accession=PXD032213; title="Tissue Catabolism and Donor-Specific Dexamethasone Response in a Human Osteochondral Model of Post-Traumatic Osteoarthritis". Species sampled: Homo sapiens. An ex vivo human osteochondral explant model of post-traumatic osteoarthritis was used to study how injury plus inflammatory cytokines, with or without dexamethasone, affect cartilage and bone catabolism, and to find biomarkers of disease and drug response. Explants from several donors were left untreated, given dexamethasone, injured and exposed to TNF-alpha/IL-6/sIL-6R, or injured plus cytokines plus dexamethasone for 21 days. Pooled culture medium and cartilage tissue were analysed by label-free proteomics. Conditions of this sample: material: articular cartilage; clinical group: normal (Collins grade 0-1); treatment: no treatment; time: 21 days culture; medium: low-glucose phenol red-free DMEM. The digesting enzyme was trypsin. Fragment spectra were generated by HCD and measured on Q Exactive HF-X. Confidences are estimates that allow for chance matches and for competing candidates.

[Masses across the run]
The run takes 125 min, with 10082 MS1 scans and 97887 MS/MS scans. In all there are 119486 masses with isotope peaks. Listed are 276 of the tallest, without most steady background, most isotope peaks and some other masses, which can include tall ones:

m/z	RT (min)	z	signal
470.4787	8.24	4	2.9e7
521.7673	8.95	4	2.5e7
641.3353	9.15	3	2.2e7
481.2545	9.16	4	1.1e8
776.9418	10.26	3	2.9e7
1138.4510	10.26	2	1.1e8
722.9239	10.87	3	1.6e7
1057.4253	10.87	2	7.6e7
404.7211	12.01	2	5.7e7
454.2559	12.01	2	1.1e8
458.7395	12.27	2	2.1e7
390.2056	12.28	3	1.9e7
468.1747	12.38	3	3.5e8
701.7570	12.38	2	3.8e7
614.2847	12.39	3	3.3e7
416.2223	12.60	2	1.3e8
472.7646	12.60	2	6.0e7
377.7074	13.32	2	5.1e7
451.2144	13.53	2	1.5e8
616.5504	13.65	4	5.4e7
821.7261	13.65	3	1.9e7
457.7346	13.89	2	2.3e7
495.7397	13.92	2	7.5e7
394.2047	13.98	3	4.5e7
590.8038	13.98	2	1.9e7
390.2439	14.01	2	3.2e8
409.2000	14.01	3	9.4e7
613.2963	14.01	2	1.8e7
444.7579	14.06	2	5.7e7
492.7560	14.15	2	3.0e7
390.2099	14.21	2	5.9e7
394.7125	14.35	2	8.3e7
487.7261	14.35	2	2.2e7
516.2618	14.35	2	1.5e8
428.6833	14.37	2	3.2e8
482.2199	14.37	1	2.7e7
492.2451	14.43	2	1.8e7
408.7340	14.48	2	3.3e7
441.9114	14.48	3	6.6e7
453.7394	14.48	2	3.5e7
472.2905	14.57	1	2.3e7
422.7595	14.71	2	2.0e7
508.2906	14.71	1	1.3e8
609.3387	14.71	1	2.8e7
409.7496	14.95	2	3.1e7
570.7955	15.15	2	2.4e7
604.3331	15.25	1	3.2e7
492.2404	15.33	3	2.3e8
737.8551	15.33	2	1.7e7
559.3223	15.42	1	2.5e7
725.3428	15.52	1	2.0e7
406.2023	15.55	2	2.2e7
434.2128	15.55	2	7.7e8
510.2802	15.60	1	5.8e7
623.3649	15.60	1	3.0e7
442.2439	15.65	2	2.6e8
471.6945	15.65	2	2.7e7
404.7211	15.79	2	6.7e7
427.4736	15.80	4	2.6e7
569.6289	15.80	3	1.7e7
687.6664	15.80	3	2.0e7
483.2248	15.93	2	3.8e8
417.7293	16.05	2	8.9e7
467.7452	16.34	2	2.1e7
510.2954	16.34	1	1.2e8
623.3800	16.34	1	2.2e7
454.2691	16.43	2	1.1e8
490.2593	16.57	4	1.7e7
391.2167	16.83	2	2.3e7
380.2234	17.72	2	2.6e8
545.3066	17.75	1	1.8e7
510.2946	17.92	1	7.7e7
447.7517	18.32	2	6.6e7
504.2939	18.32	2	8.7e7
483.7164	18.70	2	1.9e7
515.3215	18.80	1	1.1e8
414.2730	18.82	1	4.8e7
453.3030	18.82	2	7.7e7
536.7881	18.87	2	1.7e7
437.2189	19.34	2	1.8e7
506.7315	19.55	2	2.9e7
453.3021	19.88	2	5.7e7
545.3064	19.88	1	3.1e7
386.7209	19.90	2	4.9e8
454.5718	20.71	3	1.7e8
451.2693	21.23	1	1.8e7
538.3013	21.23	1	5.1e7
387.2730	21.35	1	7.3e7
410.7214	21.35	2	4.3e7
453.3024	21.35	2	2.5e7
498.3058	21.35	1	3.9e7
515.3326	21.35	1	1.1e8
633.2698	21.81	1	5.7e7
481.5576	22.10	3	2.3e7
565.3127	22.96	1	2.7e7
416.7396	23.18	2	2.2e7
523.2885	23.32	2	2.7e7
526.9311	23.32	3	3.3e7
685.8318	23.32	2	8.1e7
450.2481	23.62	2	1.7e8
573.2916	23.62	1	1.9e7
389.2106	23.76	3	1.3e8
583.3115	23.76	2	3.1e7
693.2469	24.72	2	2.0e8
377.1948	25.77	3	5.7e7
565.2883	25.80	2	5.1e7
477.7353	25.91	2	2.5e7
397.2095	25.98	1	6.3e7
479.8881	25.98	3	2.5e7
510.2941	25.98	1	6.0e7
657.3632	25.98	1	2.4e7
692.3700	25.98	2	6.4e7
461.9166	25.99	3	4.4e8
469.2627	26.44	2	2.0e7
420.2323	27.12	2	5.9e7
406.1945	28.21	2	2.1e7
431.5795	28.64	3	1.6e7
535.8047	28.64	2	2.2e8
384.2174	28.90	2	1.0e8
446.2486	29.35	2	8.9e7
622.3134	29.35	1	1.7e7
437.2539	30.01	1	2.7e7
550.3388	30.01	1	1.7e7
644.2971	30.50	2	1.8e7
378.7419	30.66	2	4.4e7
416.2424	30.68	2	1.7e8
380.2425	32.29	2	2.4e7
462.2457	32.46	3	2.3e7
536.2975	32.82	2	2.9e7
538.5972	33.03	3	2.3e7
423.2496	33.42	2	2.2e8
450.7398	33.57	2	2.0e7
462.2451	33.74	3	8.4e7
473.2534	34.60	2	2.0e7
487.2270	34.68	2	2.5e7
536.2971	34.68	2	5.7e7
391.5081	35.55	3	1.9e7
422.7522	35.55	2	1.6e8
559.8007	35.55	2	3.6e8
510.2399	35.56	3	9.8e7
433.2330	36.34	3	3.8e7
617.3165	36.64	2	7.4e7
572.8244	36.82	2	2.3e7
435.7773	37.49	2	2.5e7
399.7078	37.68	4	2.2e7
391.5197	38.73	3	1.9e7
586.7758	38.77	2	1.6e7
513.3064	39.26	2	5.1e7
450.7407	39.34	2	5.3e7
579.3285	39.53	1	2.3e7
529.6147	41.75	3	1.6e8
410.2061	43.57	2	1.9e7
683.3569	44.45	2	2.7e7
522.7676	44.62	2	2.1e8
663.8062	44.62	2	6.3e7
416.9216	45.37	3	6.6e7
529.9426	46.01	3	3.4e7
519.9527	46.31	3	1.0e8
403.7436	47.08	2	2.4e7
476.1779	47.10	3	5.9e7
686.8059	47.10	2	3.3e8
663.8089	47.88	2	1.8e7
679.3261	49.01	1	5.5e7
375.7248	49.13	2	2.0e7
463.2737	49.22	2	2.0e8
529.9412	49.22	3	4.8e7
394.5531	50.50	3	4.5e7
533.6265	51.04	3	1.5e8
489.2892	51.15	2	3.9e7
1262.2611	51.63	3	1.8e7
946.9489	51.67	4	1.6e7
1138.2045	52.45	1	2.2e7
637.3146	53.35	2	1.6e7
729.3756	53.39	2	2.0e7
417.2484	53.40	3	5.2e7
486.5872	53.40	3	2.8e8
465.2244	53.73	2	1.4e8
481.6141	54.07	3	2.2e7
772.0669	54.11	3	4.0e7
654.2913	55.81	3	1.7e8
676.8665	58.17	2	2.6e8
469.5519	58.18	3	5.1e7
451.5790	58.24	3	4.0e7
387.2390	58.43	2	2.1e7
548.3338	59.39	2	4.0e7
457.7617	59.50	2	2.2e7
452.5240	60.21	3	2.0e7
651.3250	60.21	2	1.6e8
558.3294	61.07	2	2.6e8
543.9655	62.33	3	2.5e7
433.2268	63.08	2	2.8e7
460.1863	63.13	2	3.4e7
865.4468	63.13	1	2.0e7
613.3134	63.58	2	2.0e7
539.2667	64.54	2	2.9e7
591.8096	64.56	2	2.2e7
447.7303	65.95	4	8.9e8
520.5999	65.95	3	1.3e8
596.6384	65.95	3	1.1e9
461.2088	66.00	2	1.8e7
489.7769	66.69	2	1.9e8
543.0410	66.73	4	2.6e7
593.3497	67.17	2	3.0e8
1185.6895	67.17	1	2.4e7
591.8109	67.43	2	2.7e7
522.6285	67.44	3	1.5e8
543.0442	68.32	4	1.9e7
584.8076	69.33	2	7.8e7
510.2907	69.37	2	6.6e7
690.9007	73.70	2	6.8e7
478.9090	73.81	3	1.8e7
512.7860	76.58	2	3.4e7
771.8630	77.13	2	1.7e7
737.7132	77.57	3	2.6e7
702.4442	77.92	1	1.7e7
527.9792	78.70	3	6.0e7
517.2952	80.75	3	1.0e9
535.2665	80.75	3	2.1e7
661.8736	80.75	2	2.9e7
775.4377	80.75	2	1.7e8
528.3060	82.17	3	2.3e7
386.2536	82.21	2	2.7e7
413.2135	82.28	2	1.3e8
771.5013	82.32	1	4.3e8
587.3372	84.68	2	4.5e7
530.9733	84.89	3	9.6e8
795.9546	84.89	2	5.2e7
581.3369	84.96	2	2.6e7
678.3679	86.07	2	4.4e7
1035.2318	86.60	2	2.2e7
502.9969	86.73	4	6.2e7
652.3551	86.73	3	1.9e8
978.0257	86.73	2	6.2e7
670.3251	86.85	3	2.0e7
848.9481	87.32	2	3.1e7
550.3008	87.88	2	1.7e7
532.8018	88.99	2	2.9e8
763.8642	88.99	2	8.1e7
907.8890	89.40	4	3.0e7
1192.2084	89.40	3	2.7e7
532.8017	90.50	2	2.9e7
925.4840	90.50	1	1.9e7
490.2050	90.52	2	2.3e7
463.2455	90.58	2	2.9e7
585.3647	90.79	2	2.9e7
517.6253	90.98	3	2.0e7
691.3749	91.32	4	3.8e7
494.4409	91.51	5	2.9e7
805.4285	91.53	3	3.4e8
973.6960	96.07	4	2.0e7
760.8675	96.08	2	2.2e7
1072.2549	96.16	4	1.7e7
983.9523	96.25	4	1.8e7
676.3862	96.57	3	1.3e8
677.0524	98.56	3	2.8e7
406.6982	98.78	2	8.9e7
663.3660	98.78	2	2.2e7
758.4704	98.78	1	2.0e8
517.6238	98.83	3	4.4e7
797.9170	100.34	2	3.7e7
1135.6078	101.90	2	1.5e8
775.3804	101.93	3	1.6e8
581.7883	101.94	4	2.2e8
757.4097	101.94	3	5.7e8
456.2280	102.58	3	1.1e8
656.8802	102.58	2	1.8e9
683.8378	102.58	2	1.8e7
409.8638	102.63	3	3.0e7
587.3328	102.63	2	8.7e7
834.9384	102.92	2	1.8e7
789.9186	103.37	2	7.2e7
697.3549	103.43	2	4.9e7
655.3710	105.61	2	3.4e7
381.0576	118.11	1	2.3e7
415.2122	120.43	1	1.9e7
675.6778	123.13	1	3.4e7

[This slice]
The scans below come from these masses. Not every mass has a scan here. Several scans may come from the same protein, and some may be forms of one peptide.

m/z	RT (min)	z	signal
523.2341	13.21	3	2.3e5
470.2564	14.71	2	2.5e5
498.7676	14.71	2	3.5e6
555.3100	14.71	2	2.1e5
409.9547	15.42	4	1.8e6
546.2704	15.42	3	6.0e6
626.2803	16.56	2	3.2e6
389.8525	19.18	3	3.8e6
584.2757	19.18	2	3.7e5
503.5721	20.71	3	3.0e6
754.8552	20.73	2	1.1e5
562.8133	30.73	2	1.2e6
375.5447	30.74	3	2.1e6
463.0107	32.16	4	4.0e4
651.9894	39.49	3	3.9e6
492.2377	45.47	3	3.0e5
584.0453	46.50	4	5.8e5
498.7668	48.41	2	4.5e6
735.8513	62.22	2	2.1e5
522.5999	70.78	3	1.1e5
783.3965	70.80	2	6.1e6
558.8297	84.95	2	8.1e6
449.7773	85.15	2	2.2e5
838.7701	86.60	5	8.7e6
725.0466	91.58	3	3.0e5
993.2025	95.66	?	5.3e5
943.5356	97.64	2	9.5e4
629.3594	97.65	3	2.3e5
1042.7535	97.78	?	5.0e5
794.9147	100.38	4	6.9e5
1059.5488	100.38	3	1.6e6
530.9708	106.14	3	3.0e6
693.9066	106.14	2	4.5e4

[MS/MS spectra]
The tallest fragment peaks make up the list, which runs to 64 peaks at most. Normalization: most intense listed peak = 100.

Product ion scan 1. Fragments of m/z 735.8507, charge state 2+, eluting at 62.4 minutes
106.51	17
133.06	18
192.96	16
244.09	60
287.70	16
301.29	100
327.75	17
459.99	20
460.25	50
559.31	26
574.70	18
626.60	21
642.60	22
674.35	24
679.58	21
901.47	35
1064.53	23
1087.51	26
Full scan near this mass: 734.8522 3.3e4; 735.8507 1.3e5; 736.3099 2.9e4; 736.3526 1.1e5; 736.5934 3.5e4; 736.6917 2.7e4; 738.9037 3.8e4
Ions assigned: [(460.25, "y4"), (559.31, "y5 +V"), (674.35, "y6 +D"), (901.47, "y8 +NI"), (1064.53, "y9 +Y"), (244.09, "b2 +DQ")]
Likeliest peptide: DQYYNIDVPSRT [high, 99%]

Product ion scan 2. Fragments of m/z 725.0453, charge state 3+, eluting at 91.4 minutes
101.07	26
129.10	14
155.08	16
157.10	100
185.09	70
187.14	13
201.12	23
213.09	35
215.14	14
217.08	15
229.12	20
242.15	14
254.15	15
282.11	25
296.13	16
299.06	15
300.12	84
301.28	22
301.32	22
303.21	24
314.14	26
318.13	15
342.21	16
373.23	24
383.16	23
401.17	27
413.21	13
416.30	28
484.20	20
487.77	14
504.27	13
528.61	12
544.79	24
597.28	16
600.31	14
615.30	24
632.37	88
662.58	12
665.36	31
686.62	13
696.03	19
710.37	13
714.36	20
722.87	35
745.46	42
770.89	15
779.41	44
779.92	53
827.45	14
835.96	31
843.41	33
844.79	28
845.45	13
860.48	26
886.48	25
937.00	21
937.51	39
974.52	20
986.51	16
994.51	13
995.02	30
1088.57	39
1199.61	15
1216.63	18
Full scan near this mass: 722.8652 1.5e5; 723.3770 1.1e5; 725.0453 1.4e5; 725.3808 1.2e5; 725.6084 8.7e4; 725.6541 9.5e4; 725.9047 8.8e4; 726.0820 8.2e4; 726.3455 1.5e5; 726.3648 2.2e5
Ions assigned: [(827.45, "y8"), (974.52, "y9 +F"), (487.77, "y9(2+)"), (1088.57, "y10 +N"), (544.79, "y10(2+)"), (937.00, "y17(2+)"), (994.51, "y18(2+) +D"), (843.41, "b8"), (1199.61, "b11 +EIN"), (101.07, "Q immonium"), (937.51, "y17(2+) M+1")]
Likeliest peptide: ANDITSQLEINFGDLGRPGR [low, 40%]

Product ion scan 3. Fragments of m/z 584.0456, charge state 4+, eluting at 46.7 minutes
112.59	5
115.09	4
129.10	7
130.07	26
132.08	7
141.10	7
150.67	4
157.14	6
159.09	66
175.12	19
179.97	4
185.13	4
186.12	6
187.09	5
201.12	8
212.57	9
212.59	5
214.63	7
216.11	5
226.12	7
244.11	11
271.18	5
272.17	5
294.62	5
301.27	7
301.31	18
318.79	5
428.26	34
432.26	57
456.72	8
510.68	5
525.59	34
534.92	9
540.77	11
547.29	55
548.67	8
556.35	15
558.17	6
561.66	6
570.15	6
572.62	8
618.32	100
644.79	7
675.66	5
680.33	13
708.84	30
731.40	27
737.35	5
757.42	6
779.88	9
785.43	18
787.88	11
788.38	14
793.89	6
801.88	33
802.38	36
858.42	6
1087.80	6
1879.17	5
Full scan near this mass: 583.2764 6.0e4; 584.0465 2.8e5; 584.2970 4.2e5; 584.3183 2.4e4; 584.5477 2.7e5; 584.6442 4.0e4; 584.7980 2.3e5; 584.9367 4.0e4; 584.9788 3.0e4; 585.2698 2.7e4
Ions assigned: [(175.12, "y1 +R"), (432.26, "y4 +LGS"), (618.32, "y6 +EG"), (731.40, "y7 +L"), (201.12, "b2 +LS"), (708.84, "b11(2+)"), (801.88, "b13(2+) +SV"), (534.92, "b13(3+)"), (858.42, "b14(2+) +L"), (572.62, "b14(3+)"), (802.38, "b13(2+) M+1")]
Likeliest peptide: LSEDLYHRC[+57.0215]LQ[+0.9840]SVLEGLGSR [medium, 65%]

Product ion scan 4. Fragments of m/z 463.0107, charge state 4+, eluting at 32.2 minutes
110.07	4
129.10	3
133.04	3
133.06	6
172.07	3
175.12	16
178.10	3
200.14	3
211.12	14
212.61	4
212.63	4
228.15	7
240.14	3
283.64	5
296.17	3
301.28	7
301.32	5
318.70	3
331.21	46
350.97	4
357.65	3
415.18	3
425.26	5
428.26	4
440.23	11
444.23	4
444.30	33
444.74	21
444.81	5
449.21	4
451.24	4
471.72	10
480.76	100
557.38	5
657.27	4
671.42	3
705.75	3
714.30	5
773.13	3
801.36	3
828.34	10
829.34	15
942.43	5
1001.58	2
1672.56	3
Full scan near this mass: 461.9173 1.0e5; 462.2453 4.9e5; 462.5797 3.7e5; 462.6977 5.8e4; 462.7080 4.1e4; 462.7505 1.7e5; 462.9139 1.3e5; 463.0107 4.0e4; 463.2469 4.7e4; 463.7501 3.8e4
Ions assigned: [(175.12, "y1 +R"), (331.21, "y3 +GV"), (444.30, "y4 +L"), (557.38, "y5 +L"), (671.42, "y7 +GG"), (444.74, "y9(2+) +C[+57.0215]G"), (172.07, "internal-GGG"), (428.26, "internal-TVAR"), (110.07, "H immonium"), (133.04, "C(cam) immonium")]
Likeliest peptide: HPVTVARAQC[+57.0215]GGGLLGVR via the M+1 peak [fairly high, 90%]

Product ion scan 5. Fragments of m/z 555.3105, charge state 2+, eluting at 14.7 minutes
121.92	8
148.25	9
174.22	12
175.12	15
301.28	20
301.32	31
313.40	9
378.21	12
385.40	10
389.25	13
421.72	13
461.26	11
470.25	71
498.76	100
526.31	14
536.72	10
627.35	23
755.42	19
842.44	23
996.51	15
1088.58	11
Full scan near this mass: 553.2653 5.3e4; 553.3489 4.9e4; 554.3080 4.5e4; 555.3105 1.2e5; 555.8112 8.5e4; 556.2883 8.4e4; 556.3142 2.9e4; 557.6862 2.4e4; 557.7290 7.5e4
Ions assigned: [(175.12, "y1 +R"), (389.25, "y3 +TI"), (526.31, "y4 +H"), (627.35, "y5 +T"), (755.42, "y6 +Q"), (378.21, "y6(2+)"), (842.44, "y7 +S"), (421.72, "y7(2+)"), (470.25, "y8(2+) +P"), (996.51, "y9 +G"), (498.76, "y9(2+)"), (461.26, "y8-H2O(2+)")]
Likeliest peptide: IGPSQTHTIR [high, 99%]

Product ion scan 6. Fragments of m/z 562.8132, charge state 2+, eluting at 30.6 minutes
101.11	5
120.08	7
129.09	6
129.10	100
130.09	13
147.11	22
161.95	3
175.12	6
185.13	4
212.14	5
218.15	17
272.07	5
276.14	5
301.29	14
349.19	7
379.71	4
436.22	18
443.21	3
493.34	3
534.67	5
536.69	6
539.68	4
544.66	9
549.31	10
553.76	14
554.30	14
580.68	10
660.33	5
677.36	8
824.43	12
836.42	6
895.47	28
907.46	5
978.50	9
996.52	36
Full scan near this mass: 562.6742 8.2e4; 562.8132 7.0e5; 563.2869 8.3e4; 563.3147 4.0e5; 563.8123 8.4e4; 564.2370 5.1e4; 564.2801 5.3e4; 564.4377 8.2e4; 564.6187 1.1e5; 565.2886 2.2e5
Ions assigned: [(147.11, "y1 +K"), (218.15, "y2 +A"), (349.19, "y3 +M"), (436.22, "y4 +S"), (549.31, "y5 +I"), (677.36, "y6 +Q"), (824.43, "y7 +F"), (895.47, "y8 +A"), (996.52, "y9 +T"), (907.46, "b8"), (978.50, "b9 +A"), (129.10, "y1-H2O"), (130.09, "y1-NH3"), (660.33, "y6-NH3"), (212.14, "b2-H2O"), (379.71, "b7-H2O(2+)"), (101.11, "a1"), (554.30, "p-NH3(2+)"), (276.14, "internal-FQ"), (120.08, "F immonium")]
Likeliest peptide: KTAFQISMAK [high, 99%]

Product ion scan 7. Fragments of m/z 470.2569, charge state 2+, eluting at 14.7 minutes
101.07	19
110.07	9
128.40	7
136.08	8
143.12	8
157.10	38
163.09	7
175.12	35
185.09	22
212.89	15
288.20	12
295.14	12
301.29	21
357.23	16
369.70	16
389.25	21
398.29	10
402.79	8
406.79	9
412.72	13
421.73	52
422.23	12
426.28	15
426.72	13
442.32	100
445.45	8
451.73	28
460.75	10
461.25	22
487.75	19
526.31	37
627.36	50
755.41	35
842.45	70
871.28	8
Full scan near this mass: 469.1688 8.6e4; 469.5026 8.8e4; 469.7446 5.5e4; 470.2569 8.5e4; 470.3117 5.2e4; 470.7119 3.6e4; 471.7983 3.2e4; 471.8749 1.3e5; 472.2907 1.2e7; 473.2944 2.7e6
Compared with scan 5, the neutral mass is about 170.11 Da lighter. The two peak together, so the shorter may have broken off the longer in the ion source. Shared peaks include that scan's y1, y3, y4, y5, y6, y7 and y7(2+).
Ions assigned: [(175.12, "y1 +R"), (288.20, "y2 +I"), (389.25, "y3 +T"), (526.31, "y4 +H"), (627.36, "y5 +T"), (755.41, "y6 +Q"), (842.45, "y7 +S"), (421.73, "y7(2+)"), (185.09, "b2 +PS"), (369.70, "y6-NH3(2+)"), (412.72, "y7-H2O(2+)"), (295.14, "b3-H2O"), (157.10, "a2"), (461.25, "p-H2O(2+)"), (101.07, "Q immonium"), (110.07, "H immonium")]
Likeliest peptide: PSQTHTIR [high, 99%]

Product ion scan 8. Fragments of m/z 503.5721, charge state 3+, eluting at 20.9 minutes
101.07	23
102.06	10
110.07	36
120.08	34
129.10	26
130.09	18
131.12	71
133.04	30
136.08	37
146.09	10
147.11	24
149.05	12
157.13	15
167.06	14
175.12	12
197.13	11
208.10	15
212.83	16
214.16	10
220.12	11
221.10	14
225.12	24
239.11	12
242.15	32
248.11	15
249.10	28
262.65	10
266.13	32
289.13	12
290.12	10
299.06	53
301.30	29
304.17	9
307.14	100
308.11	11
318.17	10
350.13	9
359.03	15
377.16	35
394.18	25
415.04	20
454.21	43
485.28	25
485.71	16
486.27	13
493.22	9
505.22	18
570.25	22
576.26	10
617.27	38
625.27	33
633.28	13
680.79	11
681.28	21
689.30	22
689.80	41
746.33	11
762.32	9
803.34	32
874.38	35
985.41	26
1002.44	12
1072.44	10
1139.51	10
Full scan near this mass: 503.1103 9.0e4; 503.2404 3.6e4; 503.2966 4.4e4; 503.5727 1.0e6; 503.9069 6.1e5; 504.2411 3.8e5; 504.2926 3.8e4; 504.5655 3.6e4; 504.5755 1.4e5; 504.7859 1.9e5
Ions assigned: [(147.11, "y1 +K"), (307.14, "y2 +C[+57.0215]"), (454.21, "y3 +F"), (617.27, "y4 +Y"), (803.34, "y6 +GE"), (874.38, "y7 +A"), (1002.44, "y8 +Q"), (570.25, "y9(2+) +H"), (242.15, "b2 +LQ"), (318.17, "b5(2+) +QHQ"), (129.10, "y1-H2O"), (130.09, "y1-NH3"), (289.13, "y2-H2O"), (290.12, "y2-NH3"), (985.41, "y8-NH3"), (625.27, "y10-H2O(2+)"), (689.30, "y11-H2O(2+)"), (689.80, "y11-NH3(2+)"), (225.12, "b2-NH3"), (214.16, "a2"), (266.13, "internal-QH"), (308.11, "internal-FC[+57.0215]"), (350.13, "internal-GEY"), (394.18, "internal-QQH"), (101.07, "Q immonium"), (102.06, "E immonium"), (110.07, "H immonium"), (120.08, "F immonium"), (133.04, "C(cam) immonium"), (136.08, "Y immonium")]
Likeliest peptide: LQQHQAGEYFC[+57.0215]K [high, 99%]

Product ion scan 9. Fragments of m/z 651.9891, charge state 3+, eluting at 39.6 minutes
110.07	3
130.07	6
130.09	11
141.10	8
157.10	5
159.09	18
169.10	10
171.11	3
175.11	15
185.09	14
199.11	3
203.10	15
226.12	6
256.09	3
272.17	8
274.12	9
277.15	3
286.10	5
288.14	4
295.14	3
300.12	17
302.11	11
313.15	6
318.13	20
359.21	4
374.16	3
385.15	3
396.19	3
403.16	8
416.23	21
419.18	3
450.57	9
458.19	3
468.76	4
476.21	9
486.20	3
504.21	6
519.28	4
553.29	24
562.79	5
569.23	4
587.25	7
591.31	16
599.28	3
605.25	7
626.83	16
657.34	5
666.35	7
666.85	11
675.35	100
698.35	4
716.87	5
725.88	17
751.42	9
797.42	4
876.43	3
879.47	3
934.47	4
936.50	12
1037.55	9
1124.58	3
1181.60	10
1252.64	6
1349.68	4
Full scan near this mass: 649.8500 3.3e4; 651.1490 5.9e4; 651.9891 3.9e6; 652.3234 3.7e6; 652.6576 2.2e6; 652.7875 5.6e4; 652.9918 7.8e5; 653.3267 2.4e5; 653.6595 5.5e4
Ions assigned: [(272.17, "y2 +PR"), (359.21, "y3 +S"), (416.23, "y4 +G"), (553.29, "y5 +H"), (277.15, "y5(2+)"), (751.42, "y7 +VV"), (879.47, "y8 +Q"), (936.50, "y9 +G"), (468.76, "y9(2+)"), (1037.55, "y10 +T"), (519.28, "y10(2+)"), (1124.58, "y11 +S"), (562.79, "y11(2+)"), (1181.60, "y12 +G"), (591.31, "y12(2+)"), (1252.64, "y13 +A"), (626.83, "y13(2+)"), (675.35, "y14(2+) +P"), (725.88, "y15(2+) +T"), (876.43, "y17(2+) +DW"), (203.10, "b2 +TT"), (318.13, "b3 +D"), (504.21, "b4 +W"), (605.25, "b5 +T"), (666.35, "y14-H2O(2+)"), (716.87, "y15-H2O(2+)"), (185.09, "b2-H2O"), (300.12, "b3-H2O"), (486.20, "b4-H2O"), (587.25, "b5-H2O"), (175.11, "a2"), (476.21, "a4"), (141.10, "internal-PA-CO"), (169.10, "internal-PA"), (171.11, "internal-TP-CO"), (199.11, "internal-TP"), (226.12, "internal-PAG"), (274.12, "internal-DW-CO"), (288.14, "internal-WT"), (302.11, "internal-DW"), (313.15, "internal-PAGS"), (385.15, "internal-TDW-H2O"), (403.16, "internal-TDW"), (110.07, "H immonium"), (159.09, "W immonium"), (666.85, "y14-H2O(2+) M+1")]
Likeliest peptide: TTDWTPAGSTGQVVHGSPR [high, 99%]

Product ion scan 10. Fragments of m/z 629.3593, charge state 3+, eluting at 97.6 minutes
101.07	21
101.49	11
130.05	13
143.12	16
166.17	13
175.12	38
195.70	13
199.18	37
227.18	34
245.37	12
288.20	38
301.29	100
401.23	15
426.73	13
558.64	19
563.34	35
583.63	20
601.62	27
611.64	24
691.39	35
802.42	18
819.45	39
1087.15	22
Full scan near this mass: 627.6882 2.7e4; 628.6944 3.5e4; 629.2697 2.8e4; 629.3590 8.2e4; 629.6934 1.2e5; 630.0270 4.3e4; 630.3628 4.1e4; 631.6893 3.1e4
Ions assigned: [(175.12, "y1 +R"), (288.20, "y2 +L"), (563.34, "y4 +FQ"), (691.39, "y5 +Q"), (819.45, "y6 +Q"), (227.18, "b2 +LL"), (802.42, "y6-NH3"), (199.18, "a2"), (101.07, "Q immonium")]
Likeliest peptide: LLLSQNVEGIQQFQLR [fairly high, 90%]

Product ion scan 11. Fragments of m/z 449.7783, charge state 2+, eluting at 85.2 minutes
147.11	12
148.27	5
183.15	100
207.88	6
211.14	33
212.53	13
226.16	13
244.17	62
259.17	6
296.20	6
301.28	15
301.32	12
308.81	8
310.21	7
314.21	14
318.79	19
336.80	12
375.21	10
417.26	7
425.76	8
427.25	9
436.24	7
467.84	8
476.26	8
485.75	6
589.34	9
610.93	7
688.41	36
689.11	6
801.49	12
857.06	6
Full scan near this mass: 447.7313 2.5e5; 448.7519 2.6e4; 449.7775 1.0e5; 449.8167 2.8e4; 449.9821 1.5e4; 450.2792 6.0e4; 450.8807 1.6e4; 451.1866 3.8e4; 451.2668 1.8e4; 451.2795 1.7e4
Ions assigned: [(147.11, "y1 +K"), (244.17, "y2 +P"), (375.21, "y3 +M"), (476.26, "y4 +T"), (589.34, "y5 +L"), (688.41, "y6 +V"), (801.49, "y7 +I"), (211.14, "b2 +PI"), (310.21, "b3 +V"), (226.16, "y2-H2O"), (183.15, "a2"), (296.20, "internal-VLT-H2O"), (314.21, "internal-VLT")]
Likeliest peptide: PIVLTMPK [high, 99%]

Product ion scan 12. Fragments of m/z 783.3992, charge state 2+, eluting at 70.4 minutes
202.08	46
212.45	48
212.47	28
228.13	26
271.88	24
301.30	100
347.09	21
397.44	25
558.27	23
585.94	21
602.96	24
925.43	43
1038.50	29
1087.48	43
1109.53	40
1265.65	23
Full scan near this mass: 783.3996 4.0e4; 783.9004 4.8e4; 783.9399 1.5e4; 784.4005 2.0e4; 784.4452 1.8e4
Ions assigned: [(925.43, "y7"), (1038.50, "y8 +L"), (1109.53, "y9 +A"), (1265.65, "y11 +GV"), (202.08, "b2 +SN"), (228.13, "internal-GVA")]
Likeliest peptide: SNVGVALTFNC[+57.0215]VER [fairly high, 90%]

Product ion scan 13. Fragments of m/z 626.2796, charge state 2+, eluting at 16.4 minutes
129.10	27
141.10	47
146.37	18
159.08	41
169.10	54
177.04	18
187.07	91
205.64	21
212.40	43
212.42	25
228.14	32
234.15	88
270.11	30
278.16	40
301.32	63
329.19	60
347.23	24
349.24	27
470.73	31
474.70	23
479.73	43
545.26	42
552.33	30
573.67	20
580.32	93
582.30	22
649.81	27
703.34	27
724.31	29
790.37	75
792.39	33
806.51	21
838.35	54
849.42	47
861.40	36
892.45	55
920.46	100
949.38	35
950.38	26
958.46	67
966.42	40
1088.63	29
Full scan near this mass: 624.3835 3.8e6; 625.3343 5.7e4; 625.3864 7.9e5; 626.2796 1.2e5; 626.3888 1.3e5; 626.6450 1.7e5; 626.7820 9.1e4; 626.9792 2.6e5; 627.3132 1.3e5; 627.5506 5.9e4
Ions assigned: [(234.15, "y2 +SK"), (347.23, "y3 +I"), (724.31, "y6 +C[+57.0215]C[+57.0215]G"), (838.35, "y7 +N"), (966.42, "y8 +Q"), (187.07, "b2 +DA"), (129.10, "y1-H2O"), (949.38, "y8-NH3"), (474.70, "y8-H2O(2+)"), (159.08, "a2")]
Likeliest peptide: DAVQNC[+57.0215]C[+57.0215]GISK [high, 99%]
Probably co-isolated: RPSPAAPDGAPASGTSEPGR, charge 3, m/z 626.65; its peaks: y3 329.19, b6 580.32, y7 703.34, y8 790.37, b9 849.42, y9 861.40, b10 920.46, y10 958.46

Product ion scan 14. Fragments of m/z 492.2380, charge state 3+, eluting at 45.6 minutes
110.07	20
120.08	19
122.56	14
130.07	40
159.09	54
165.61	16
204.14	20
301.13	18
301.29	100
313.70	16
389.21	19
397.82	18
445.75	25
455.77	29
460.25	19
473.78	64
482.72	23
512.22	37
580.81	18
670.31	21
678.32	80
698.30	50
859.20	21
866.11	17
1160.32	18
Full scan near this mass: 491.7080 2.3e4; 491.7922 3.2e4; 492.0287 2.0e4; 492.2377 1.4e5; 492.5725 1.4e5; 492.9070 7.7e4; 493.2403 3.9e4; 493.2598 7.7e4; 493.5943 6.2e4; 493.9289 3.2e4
Ions assigned: [(204.14, "y2 +GK"), (389.21, "y4 +NA"), (460.25, "y5 +A"), (678.32, "y7 +SM"), (301.13, "b2 +HY"), (512.22, "b5 +GPG"), (698.30, "b6 +W"), (670.31, "a6"), (110.07, "H immonium"), (159.09, "W immonium")]
Likeliest peptide: HYGPGWVSMANAGK [high, 99%]

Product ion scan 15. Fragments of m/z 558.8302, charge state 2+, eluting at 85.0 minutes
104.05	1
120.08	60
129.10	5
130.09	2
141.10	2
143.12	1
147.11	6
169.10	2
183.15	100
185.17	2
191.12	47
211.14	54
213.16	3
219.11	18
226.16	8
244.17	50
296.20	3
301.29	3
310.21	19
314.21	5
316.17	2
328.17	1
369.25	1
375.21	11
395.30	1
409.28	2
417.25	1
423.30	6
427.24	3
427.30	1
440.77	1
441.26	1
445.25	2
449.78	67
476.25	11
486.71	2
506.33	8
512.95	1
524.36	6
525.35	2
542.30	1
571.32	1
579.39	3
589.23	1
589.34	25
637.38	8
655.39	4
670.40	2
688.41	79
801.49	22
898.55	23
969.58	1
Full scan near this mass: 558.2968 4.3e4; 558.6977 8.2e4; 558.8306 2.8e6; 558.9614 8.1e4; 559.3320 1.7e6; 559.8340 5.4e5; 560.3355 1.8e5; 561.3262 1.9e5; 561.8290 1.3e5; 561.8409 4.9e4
Against scan 11, this peptide measures about 218.10 Da heavier. The peaks in common include that scan's y1, y2, y3, y4, y5, y6 and y7.
Ions assigned: [(147.11, "y1 +K"), (244.17, "y2 +P"), (375.21, "y3 +M"), (476.25, "y4 +T"), (589.34, "y5 +L"), (688.41, "y6 +V"), (801.49, "y7 +I"), (898.55, "y8 +P"), (449.78, "y8(2+)"), (969.58, "y9 +A"), (219.11, "b2 +FA"), (316.17, "b3 +P"), (129.10, "y1-H2O"), (130.09, "y1-NH3"), (226.16, "y2-H2O"), (571.32, "y5-H2O"), (670.40, "y6-H2O"), (440.77, "y8-H2O(2+)"), (441.26, "y8-NH3(2+)"), (191.12, "a2"), (141.10, "internal-AP-CO"), (169.10, "internal-AP"), (183.15, "internal-PI-CO"), (185.17, "internal-IV-CO"), (211.14, "internal-PI"), (213.16, "internal-IV"), (296.20, "internal-VLT-H2O"), (310.21, "internal-PIV"), (314.21, "internal-VLT"), (423.30, "internal-PIVL"), (445.25, "internal-VLTM"), (655.39, "internal-PIVLTM"), (104.05, "M immonium"), (120.08, "F immonium")]
Likeliest peptide: FAPIVLTMPK [high, 99%]

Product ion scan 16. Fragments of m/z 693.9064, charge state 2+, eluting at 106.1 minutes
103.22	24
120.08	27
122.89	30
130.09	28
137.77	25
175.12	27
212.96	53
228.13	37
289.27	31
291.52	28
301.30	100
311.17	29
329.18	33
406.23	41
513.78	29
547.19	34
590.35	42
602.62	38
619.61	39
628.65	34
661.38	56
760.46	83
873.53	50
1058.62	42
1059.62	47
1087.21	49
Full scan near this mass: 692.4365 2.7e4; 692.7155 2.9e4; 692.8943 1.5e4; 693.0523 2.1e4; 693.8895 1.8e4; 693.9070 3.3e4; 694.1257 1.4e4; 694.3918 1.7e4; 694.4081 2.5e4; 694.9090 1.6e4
Ions assigned: [(406.23, "y4"), (590.35, "y6 +AL"), (661.38, "y7 +A"), (760.46, "y8 +V"), (873.53, "y9 +I"), (1058.62, "y11 +GQ"), (228.13, "b3 +GGL"), (329.18, "b4 +T"), (130.09, "y1-NH3"), (311.17, "b4-H2O"), (1059.62, "y11 M+1")]
Likeliest peptide: GGLTGQIVAALSTAK [high, 99%]

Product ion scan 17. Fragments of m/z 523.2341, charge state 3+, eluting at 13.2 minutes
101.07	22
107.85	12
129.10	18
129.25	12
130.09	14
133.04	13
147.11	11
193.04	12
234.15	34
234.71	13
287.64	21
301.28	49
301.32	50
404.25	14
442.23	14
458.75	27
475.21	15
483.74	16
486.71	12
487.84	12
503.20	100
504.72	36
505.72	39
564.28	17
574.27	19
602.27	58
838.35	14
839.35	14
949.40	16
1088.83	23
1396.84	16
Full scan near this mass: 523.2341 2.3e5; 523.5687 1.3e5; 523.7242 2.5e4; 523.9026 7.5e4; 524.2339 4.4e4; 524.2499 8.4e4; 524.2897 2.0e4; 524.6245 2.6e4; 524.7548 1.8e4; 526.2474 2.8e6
Against scan 13, this peptide measures about 316.14 Da heavier. The peaks in common include scan 13's y2 and y7. Moved by the same mass: that scan's b2 to 503.20 (b4 here).
Ions assigned: [(147.11, "y1 +K"), (234.15, "y2 +S"), (564.28, "y5 +C[+57.0215]GI"), (838.35, "y7 +NC[+57.0215]"), (503.20, "b4"), (602.27, "b5 +V"), (129.10, "y1-H2O"), (130.09, "y1-NH3"), (133.04, "a1"), (475.21, "a4"), (101.07, "Q immonium"), (839.35, "y7 M+1")]
Likeliest peptide: C[+57.0215]RDAVQNC[+57.0215]C[+57.0215]GISK [high, 99%]

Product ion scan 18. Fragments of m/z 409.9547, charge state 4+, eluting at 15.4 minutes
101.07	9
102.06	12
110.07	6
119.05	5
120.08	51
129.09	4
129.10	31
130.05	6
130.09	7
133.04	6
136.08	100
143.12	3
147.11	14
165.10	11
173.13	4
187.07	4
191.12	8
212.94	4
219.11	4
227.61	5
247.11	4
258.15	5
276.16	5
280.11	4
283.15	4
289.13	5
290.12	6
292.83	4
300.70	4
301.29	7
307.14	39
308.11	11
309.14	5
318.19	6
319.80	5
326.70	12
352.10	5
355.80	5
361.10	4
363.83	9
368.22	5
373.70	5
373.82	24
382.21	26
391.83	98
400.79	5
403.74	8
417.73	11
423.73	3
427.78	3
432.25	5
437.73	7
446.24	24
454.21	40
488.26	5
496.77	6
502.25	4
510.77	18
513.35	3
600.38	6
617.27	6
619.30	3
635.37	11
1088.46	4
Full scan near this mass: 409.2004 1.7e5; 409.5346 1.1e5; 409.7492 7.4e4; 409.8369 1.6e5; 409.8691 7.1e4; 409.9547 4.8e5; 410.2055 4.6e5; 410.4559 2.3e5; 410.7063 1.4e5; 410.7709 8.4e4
Relative to scan 8, this peptide measures about 128.10 Da heavier. Recurring here: scan 8's y1, y2, y3 and y4. Shifted by that mass, divided by the ion's charge: scan 8's b5(2+) to 382.21 (b6(2+) here).
Ions assigned: [(147.11, "y1 +K"), (307.14, "y2 +C[+57.0215]"), (454.21, "y3 +F"), (227.61, "y3(2+)"), (617.27, "y4 +Y"), (309.14, "y4(2+)"), (635.37, "b5"), (318.19, "b5(2+)"), (382.21, "b6(2+) +Q"), (417.73, "b7(2+) +A"), (446.24, "b8(2+) +G"), (510.77, "b9(2+) +E"), (129.10, "y1-H2O"), (130.09, "y1-NH3"), (289.13, "y2-H2O"), (290.12, "y2-NH3"), (373.70, "b6-NH3(2+)"), (437.73, "b8-NH3(2+)"), (502.25, "b9-NH3(2+)"), (187.07, "internal-GE"), (280.11, "internal-FC[+57.0215]-CO"), (308.11, "internal-FC[+57.0215]"), (101.07, "Q immonium"), (102.06, "E immonium"), (110.07, "H immonium"), (120.08, "F immonium"), (133.04, "C(cam) immonium"), (136.08, "Y immonium")]
Likeliest peptide: KLQQHQAGEYFC[+57.0215]K [high, 99%]

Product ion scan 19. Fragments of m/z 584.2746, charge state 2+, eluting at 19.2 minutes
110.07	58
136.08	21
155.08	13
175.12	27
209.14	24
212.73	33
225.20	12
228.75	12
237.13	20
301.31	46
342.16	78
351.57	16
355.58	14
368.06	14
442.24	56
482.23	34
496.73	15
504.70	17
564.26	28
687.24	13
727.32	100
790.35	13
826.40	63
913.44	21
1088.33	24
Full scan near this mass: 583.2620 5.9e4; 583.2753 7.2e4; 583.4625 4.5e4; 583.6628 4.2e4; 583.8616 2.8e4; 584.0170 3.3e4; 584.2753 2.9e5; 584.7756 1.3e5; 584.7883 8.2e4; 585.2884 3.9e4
Ions assigned: [(175.12, "y1 +R"), (564.26, "y5"), (727.32, "y6 +Y"), (826.40, "y7 +V"), (482.23, "y8(2+) +H"), (342.16, "b3 +FGH"), (209.14, "internal-HV-CO"), (237.13, "internal-HV"), (110.07, "H immonium"), (136.08, "Y immonium")]
Likeliest peptide: FGHVYMGNSR [high, 99%]

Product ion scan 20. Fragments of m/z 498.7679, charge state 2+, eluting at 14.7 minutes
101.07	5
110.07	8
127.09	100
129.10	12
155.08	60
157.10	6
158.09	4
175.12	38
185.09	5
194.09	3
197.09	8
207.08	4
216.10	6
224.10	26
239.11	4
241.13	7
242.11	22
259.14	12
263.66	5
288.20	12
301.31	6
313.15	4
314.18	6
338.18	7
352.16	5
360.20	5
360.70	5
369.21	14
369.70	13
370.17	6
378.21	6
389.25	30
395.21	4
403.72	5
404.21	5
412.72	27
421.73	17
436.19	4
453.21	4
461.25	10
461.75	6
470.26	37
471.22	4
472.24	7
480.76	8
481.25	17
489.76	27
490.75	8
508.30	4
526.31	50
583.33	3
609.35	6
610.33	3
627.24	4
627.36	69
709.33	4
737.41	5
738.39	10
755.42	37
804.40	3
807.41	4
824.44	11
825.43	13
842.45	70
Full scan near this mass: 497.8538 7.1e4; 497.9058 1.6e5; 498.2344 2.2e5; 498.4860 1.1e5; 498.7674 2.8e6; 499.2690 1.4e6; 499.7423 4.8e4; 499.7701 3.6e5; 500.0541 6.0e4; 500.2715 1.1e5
Relative to scan 7, this peptide measures about 57.02 Da heavier. The two peak together, so the shorter may have broken off the longer in the ion source. The peaks in common include scan 7's y1, y2, y3, y4, y5, y6, y7 and y7(2+). Moved by the same mass: that scan's b2 to 242.11 (b3 here).
Ions assigned: [(175.12, "y1 +R"), (288.20, "y2 +I"), (389.25, "y3 +T"), (526.31, "y4 +H"), (263.66, "y4(2+)"), (627.36, "y5 +T"), (314.18, "y5(2+)"), (755.42, "y6 +Q"), (378.21, "y6(2+)"), (842.45, "y7 +S"), (421.73, "y7(2+)"), (470.26, "y8(2+) +P"), (155.08, "b2 +GP"), (242.11, "b3 +S"), (370.17, "b4 +Q"), (471.22, "b5 +T"), (709.33, "b7 +HT"), (158.09, "y1-NH3"), (508.30, "y4-H2O"), (609.35, "y5-H2O"), (610.33, "y5-NH3"), (737.41, "y6-H2O"), (738.39, "y6-NH3"), (369.21, "y6-H2O(2+)"), (369.70, "y6-NH3(2+)"), (824.44, "y7-H2O"), (825.43, "y7-NH3"), (412.72, "y7-H2O(2+)"), (461.25, "y8-H2O(2+)"), (461.75, "y8-NH3(2+)"), (224.10, "b3-H2O"), (352.16, "b4-H2O"), (453.21, "b5-H2O"), (804.40, "b8-H2O"), (127.09, "a2"), (489.76, "p-H2O(2+)"), (157.10, "internal-PS-CO"), (185.09, "internal-PS"), (216.10, "internal-SQ"), (239.11, "internal-TH"), (313.15, "internal-PSQ"), (101.07, "Q immonium"), (110.07, "H immonium")]
Likeliest peptide: GPSQTHTIR [high, 99%]

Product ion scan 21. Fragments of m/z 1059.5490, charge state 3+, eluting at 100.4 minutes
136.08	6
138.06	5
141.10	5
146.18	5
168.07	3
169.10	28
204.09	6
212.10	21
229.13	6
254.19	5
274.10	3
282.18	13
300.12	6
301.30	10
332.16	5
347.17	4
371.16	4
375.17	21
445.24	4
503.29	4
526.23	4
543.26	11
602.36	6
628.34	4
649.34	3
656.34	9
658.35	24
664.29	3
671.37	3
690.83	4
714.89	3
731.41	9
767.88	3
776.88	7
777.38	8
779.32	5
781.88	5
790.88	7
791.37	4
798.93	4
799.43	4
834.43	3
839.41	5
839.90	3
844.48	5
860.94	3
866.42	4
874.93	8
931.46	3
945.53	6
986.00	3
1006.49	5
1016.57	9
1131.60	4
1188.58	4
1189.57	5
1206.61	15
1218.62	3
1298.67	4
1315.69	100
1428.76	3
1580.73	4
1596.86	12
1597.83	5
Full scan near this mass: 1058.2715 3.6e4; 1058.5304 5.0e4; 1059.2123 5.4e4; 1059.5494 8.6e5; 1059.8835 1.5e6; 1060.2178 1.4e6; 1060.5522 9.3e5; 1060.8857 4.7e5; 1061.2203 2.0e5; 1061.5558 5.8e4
Ions assigned: [(503.29, "y4"), (602.36, "y5 +V"), (731.41, "y6 +E"), (844.48, "y7 +L"), (945.53, "y8 +T"), (1016.57, "y9 +A"), (1131.60, "y10 +D"), (1218.62, "y11 +S"), (1315.69, "y12 +P"), (658.35, "y12(2+)"), (1428.76, "y13 +I"), (714.89, "y13(2+)"), (1596.86, "y15 +PA"), (798.93, "y15(2+)"), (986.00, "y18(2+) +PNY"), (1298.67, "y12-NH3"), (649.34, "y12-H2O(2+)"), (1188.58, "b11-NH3"), (781.88, "b14-NH3(2+)"), (141.10, "internal-PA-CO"), (169.10, "internal-PA"), (212.10, "internal-PN"), (274.10, "internal-SDA"), (282.18, "internal-PAI"), (300.12, "internal-PSD"), (332.16, "internal-YPA"), (375.17, "internal-PNY"), (445.24, "internal-YPAI"), (543.26, "internal-PNYPA"), (136.08, "Y immonium"), (799.43, "y15(2+) M+1")]
Likeliest peptide: VNSAYQDKVSLPNYPAIPSDATLEVQSLR via the M+1 peak [fairly high, 90%]

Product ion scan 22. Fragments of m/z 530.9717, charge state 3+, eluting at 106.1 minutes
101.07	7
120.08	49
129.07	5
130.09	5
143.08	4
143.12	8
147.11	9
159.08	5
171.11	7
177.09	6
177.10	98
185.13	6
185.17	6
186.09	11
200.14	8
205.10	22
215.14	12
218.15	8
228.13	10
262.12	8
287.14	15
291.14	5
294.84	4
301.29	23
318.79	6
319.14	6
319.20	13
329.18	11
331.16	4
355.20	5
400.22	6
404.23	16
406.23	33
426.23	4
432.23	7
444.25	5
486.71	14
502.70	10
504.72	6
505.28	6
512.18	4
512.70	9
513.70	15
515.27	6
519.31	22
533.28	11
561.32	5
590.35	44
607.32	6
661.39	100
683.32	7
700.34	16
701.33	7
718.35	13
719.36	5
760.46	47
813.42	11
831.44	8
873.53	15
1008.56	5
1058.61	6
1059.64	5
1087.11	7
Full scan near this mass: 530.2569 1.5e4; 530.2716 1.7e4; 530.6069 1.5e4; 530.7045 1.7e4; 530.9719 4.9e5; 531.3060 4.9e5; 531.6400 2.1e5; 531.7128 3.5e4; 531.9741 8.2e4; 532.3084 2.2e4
Against scan 16, this peptide measures about 204.10 Da heavier. The two peak together, so the shorter may have broken off the longer in the ion source. The peaks in common include scan 16's y4, y6, y7, y8, y9 and y11. Shifted by that mass: that scan's b3 to 432.23 (b5 here), b4 to 533.28 (b6 here).
Ions assigned: [(147.11, "y1 +K"), (218.15, "y2 +A"), (319.20, "y3 +T"), (406.23, "y4 +S"), (519.31, "y5 +L"), (590.35, "y6 +A"), (661.39, "y7 +A"), (760.46, "y8 +V"), (873.53, "y9 +I"), (1058.61, "y11 +GQ"), (205.10, "b2 +GF"), (262.12, "b3 +G"), (319.14, "b4 +G"), (432.23, "b5 +L"), (533.28, "b6 +T"), (718.35, "b8 +GQ"), (831.44, "b9 +I"), (130.09, "y1-NH3"), (200.14, "y2-H2O"), (515.27, "b6-H2O"), (700.34, "b8-H2O"), (701.33, "b8-NH3"), (813.42, "b9-H2O"), (177.10, "a2"), (291.14, "a4"), (404.23, "a5"), (505.28, "a6"), (143.08, "internal-AA"), (143.12, "internal-GL-CO"), (159.08, "internal-TG"), (171.11, "internal-GL"), (185.13, "internal-AL"), (186.09, "internal-GQ"), (215.14, "internal-LT"), (228.13, "internal-GGL"), (287.14, "internal-TGQ"), (329.18, "internal-GGLT"), (400.22, "internal-LTGQ"), (101.07, "Q immonium"), (120.08, "F immonium")]
Likeliest peptide: GFGGLTGQIVAALSTAK [high, 99%]

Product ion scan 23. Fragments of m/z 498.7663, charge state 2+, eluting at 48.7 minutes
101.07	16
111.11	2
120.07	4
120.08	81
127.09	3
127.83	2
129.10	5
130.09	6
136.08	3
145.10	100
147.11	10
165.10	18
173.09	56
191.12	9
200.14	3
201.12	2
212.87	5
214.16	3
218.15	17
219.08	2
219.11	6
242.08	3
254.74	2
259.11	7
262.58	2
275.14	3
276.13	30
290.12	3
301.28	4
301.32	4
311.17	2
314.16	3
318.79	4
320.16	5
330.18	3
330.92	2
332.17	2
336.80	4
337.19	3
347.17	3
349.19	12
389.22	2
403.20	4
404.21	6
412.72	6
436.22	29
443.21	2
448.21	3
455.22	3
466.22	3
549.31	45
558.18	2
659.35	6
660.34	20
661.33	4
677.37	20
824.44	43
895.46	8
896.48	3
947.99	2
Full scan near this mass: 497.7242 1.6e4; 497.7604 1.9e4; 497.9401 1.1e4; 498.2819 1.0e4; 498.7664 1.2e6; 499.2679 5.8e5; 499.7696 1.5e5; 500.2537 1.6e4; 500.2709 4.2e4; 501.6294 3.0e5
Compared with scan 6, the neutral mass is about 128.09 Da lighter. Recurring here: scan 6's y1, y2, y3, y4, y5, y6 and y7.
Ions assigned: [(147.11, "y1 +K"), (218.15, "y2 +A"), (349.19, "y3 +M"), (436.22, "y4 +S"), (549.31, "y5 +I"), (677.37, "y6 +Q"), (824.44, "y7 +F"), (412.72, "y7(2+)"), (173.09, "b2 +TA"), (320.16, "b3 +F"), (129.10, "y1-H2O"), (130.09, "y1-NH3"), (200.14, "y2-H2O"), (201.12, "y2-NH3"), (332.17, "y3-NH3"), (659.35, "y6-H2O"), (660.34, "y6-NH3"), (330.18, "y6-H2O(2+)"), (404.21, "y7-NH3(2+)"), (145.10, "a2"), (191.12, "internal-AF-CO"), (219.08, "internal-SM"), (219.11, "internal-AF"), (276.13, "internal-FQ"), (290.12, "internal-SMA"), (347.17, "internal-AFQ"), (389.22, "internal-FQI"), (403.20, "internal-ISMA"), (101.07, "Q immonium"), (120.08, "F immonium")]
Likeliest peptide: TAFQISMAK [high, 99%]

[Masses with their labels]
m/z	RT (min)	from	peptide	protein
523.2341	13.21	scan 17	C[+57.0215]RDAVQNC[+57.0215]C[+57.0215]GISK	CILP
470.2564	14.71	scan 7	PSQTHTIR	PRG4
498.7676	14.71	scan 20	GPSQTHTIR	PRG4
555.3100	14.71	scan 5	IGPSQTHTIR	PRG4
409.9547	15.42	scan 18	KLQQHQAGEYFC[+57.0215]K	CILP
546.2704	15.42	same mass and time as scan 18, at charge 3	KLQQHQAGEYFC[+57.0215]K	CILP
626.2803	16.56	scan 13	DAVQNC[+57.0215]C[+57.0215]GISK	CILP
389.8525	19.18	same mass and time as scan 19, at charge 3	FGHVYMGNSR	CILP
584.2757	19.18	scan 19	FGHVYMGNSR	CILP
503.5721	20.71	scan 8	LQQHQAGEYFC[+57.0215]K	CILP
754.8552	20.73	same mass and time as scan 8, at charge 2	LQQHQAGEYFC[+57.0215]K	CILP
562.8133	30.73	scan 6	KTAFQISMAK	CILP
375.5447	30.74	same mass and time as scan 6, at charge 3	KTAFQISMAK	CILP
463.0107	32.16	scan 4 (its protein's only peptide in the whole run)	HPVTVARAQC[+57.0215]GGGLLGVR via the M+1 peak	VCAN (rests on one peptide)
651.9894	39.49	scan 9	TTDWTPAGSTGQVVHGSPR	CILP
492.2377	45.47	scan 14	HYGPGWVSMANAGK	PPIB
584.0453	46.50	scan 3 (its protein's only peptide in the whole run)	LSEDLYHRC[+57.0215]LQ[+0.9840]SVLEGLGSR (uncertain)	CHPF, if the peptide is right (rests on one peptide)
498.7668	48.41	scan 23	TAFQISMAK	CILP
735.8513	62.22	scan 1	DQYYNIDVPSRT	PRG4
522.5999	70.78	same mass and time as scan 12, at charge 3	SNVGVALTFNC[+57.0215]VER	CILP
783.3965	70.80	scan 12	SNVGVALTFNC[+57.0215]VER	CILP
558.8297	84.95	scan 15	FAPIVLTMPK	CILP
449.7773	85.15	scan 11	PIVLTMPK	CILP
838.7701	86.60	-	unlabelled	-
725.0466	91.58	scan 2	ANDITSQLEINFGDLGRPGR (only a guess)	SERBP1, if the peptide is right
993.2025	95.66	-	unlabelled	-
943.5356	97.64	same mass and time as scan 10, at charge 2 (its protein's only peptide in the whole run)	LLLSQNVEGIQQFQLR	NDNF (rests on one peptide)
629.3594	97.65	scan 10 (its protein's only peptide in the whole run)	LLLSQNVEGIQQFQLR	NDNF (rests on one peptide)
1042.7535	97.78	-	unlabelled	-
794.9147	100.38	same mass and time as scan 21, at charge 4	VNSAYQDKVSLPNYPAIPSDATLEVQSLR via the M+1 peak	ACAN
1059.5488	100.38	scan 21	VNSAYQDKVSLPNYPAIPSDATLEVQSLR via the M+1 peak	ACAN
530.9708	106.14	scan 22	GFGGLTGQIVAALSTAK	PRG4
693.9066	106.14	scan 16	GGLTGQIVAALSTAK	PRG4

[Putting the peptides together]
- Scans 1, 5, 7, 16, 20 and 22: 6 peptides of Proteoglycan 4 (PRG4, Q92954). These scans cover residues 1235-1251, 1308-1317 and 1373-1384 of its 1404 residues.
- Scans 6, 8, 9, 11, 12, 13, 15, 17, 18, 19 and 23: 11 peptides of Cartilage intermediate layer protein 1 (CILP, O75339). These scans cover residues 96-114, 282-291, 365-377, 447-459, 507-516, 871-880 and 1109-1122 of its 1184 residues.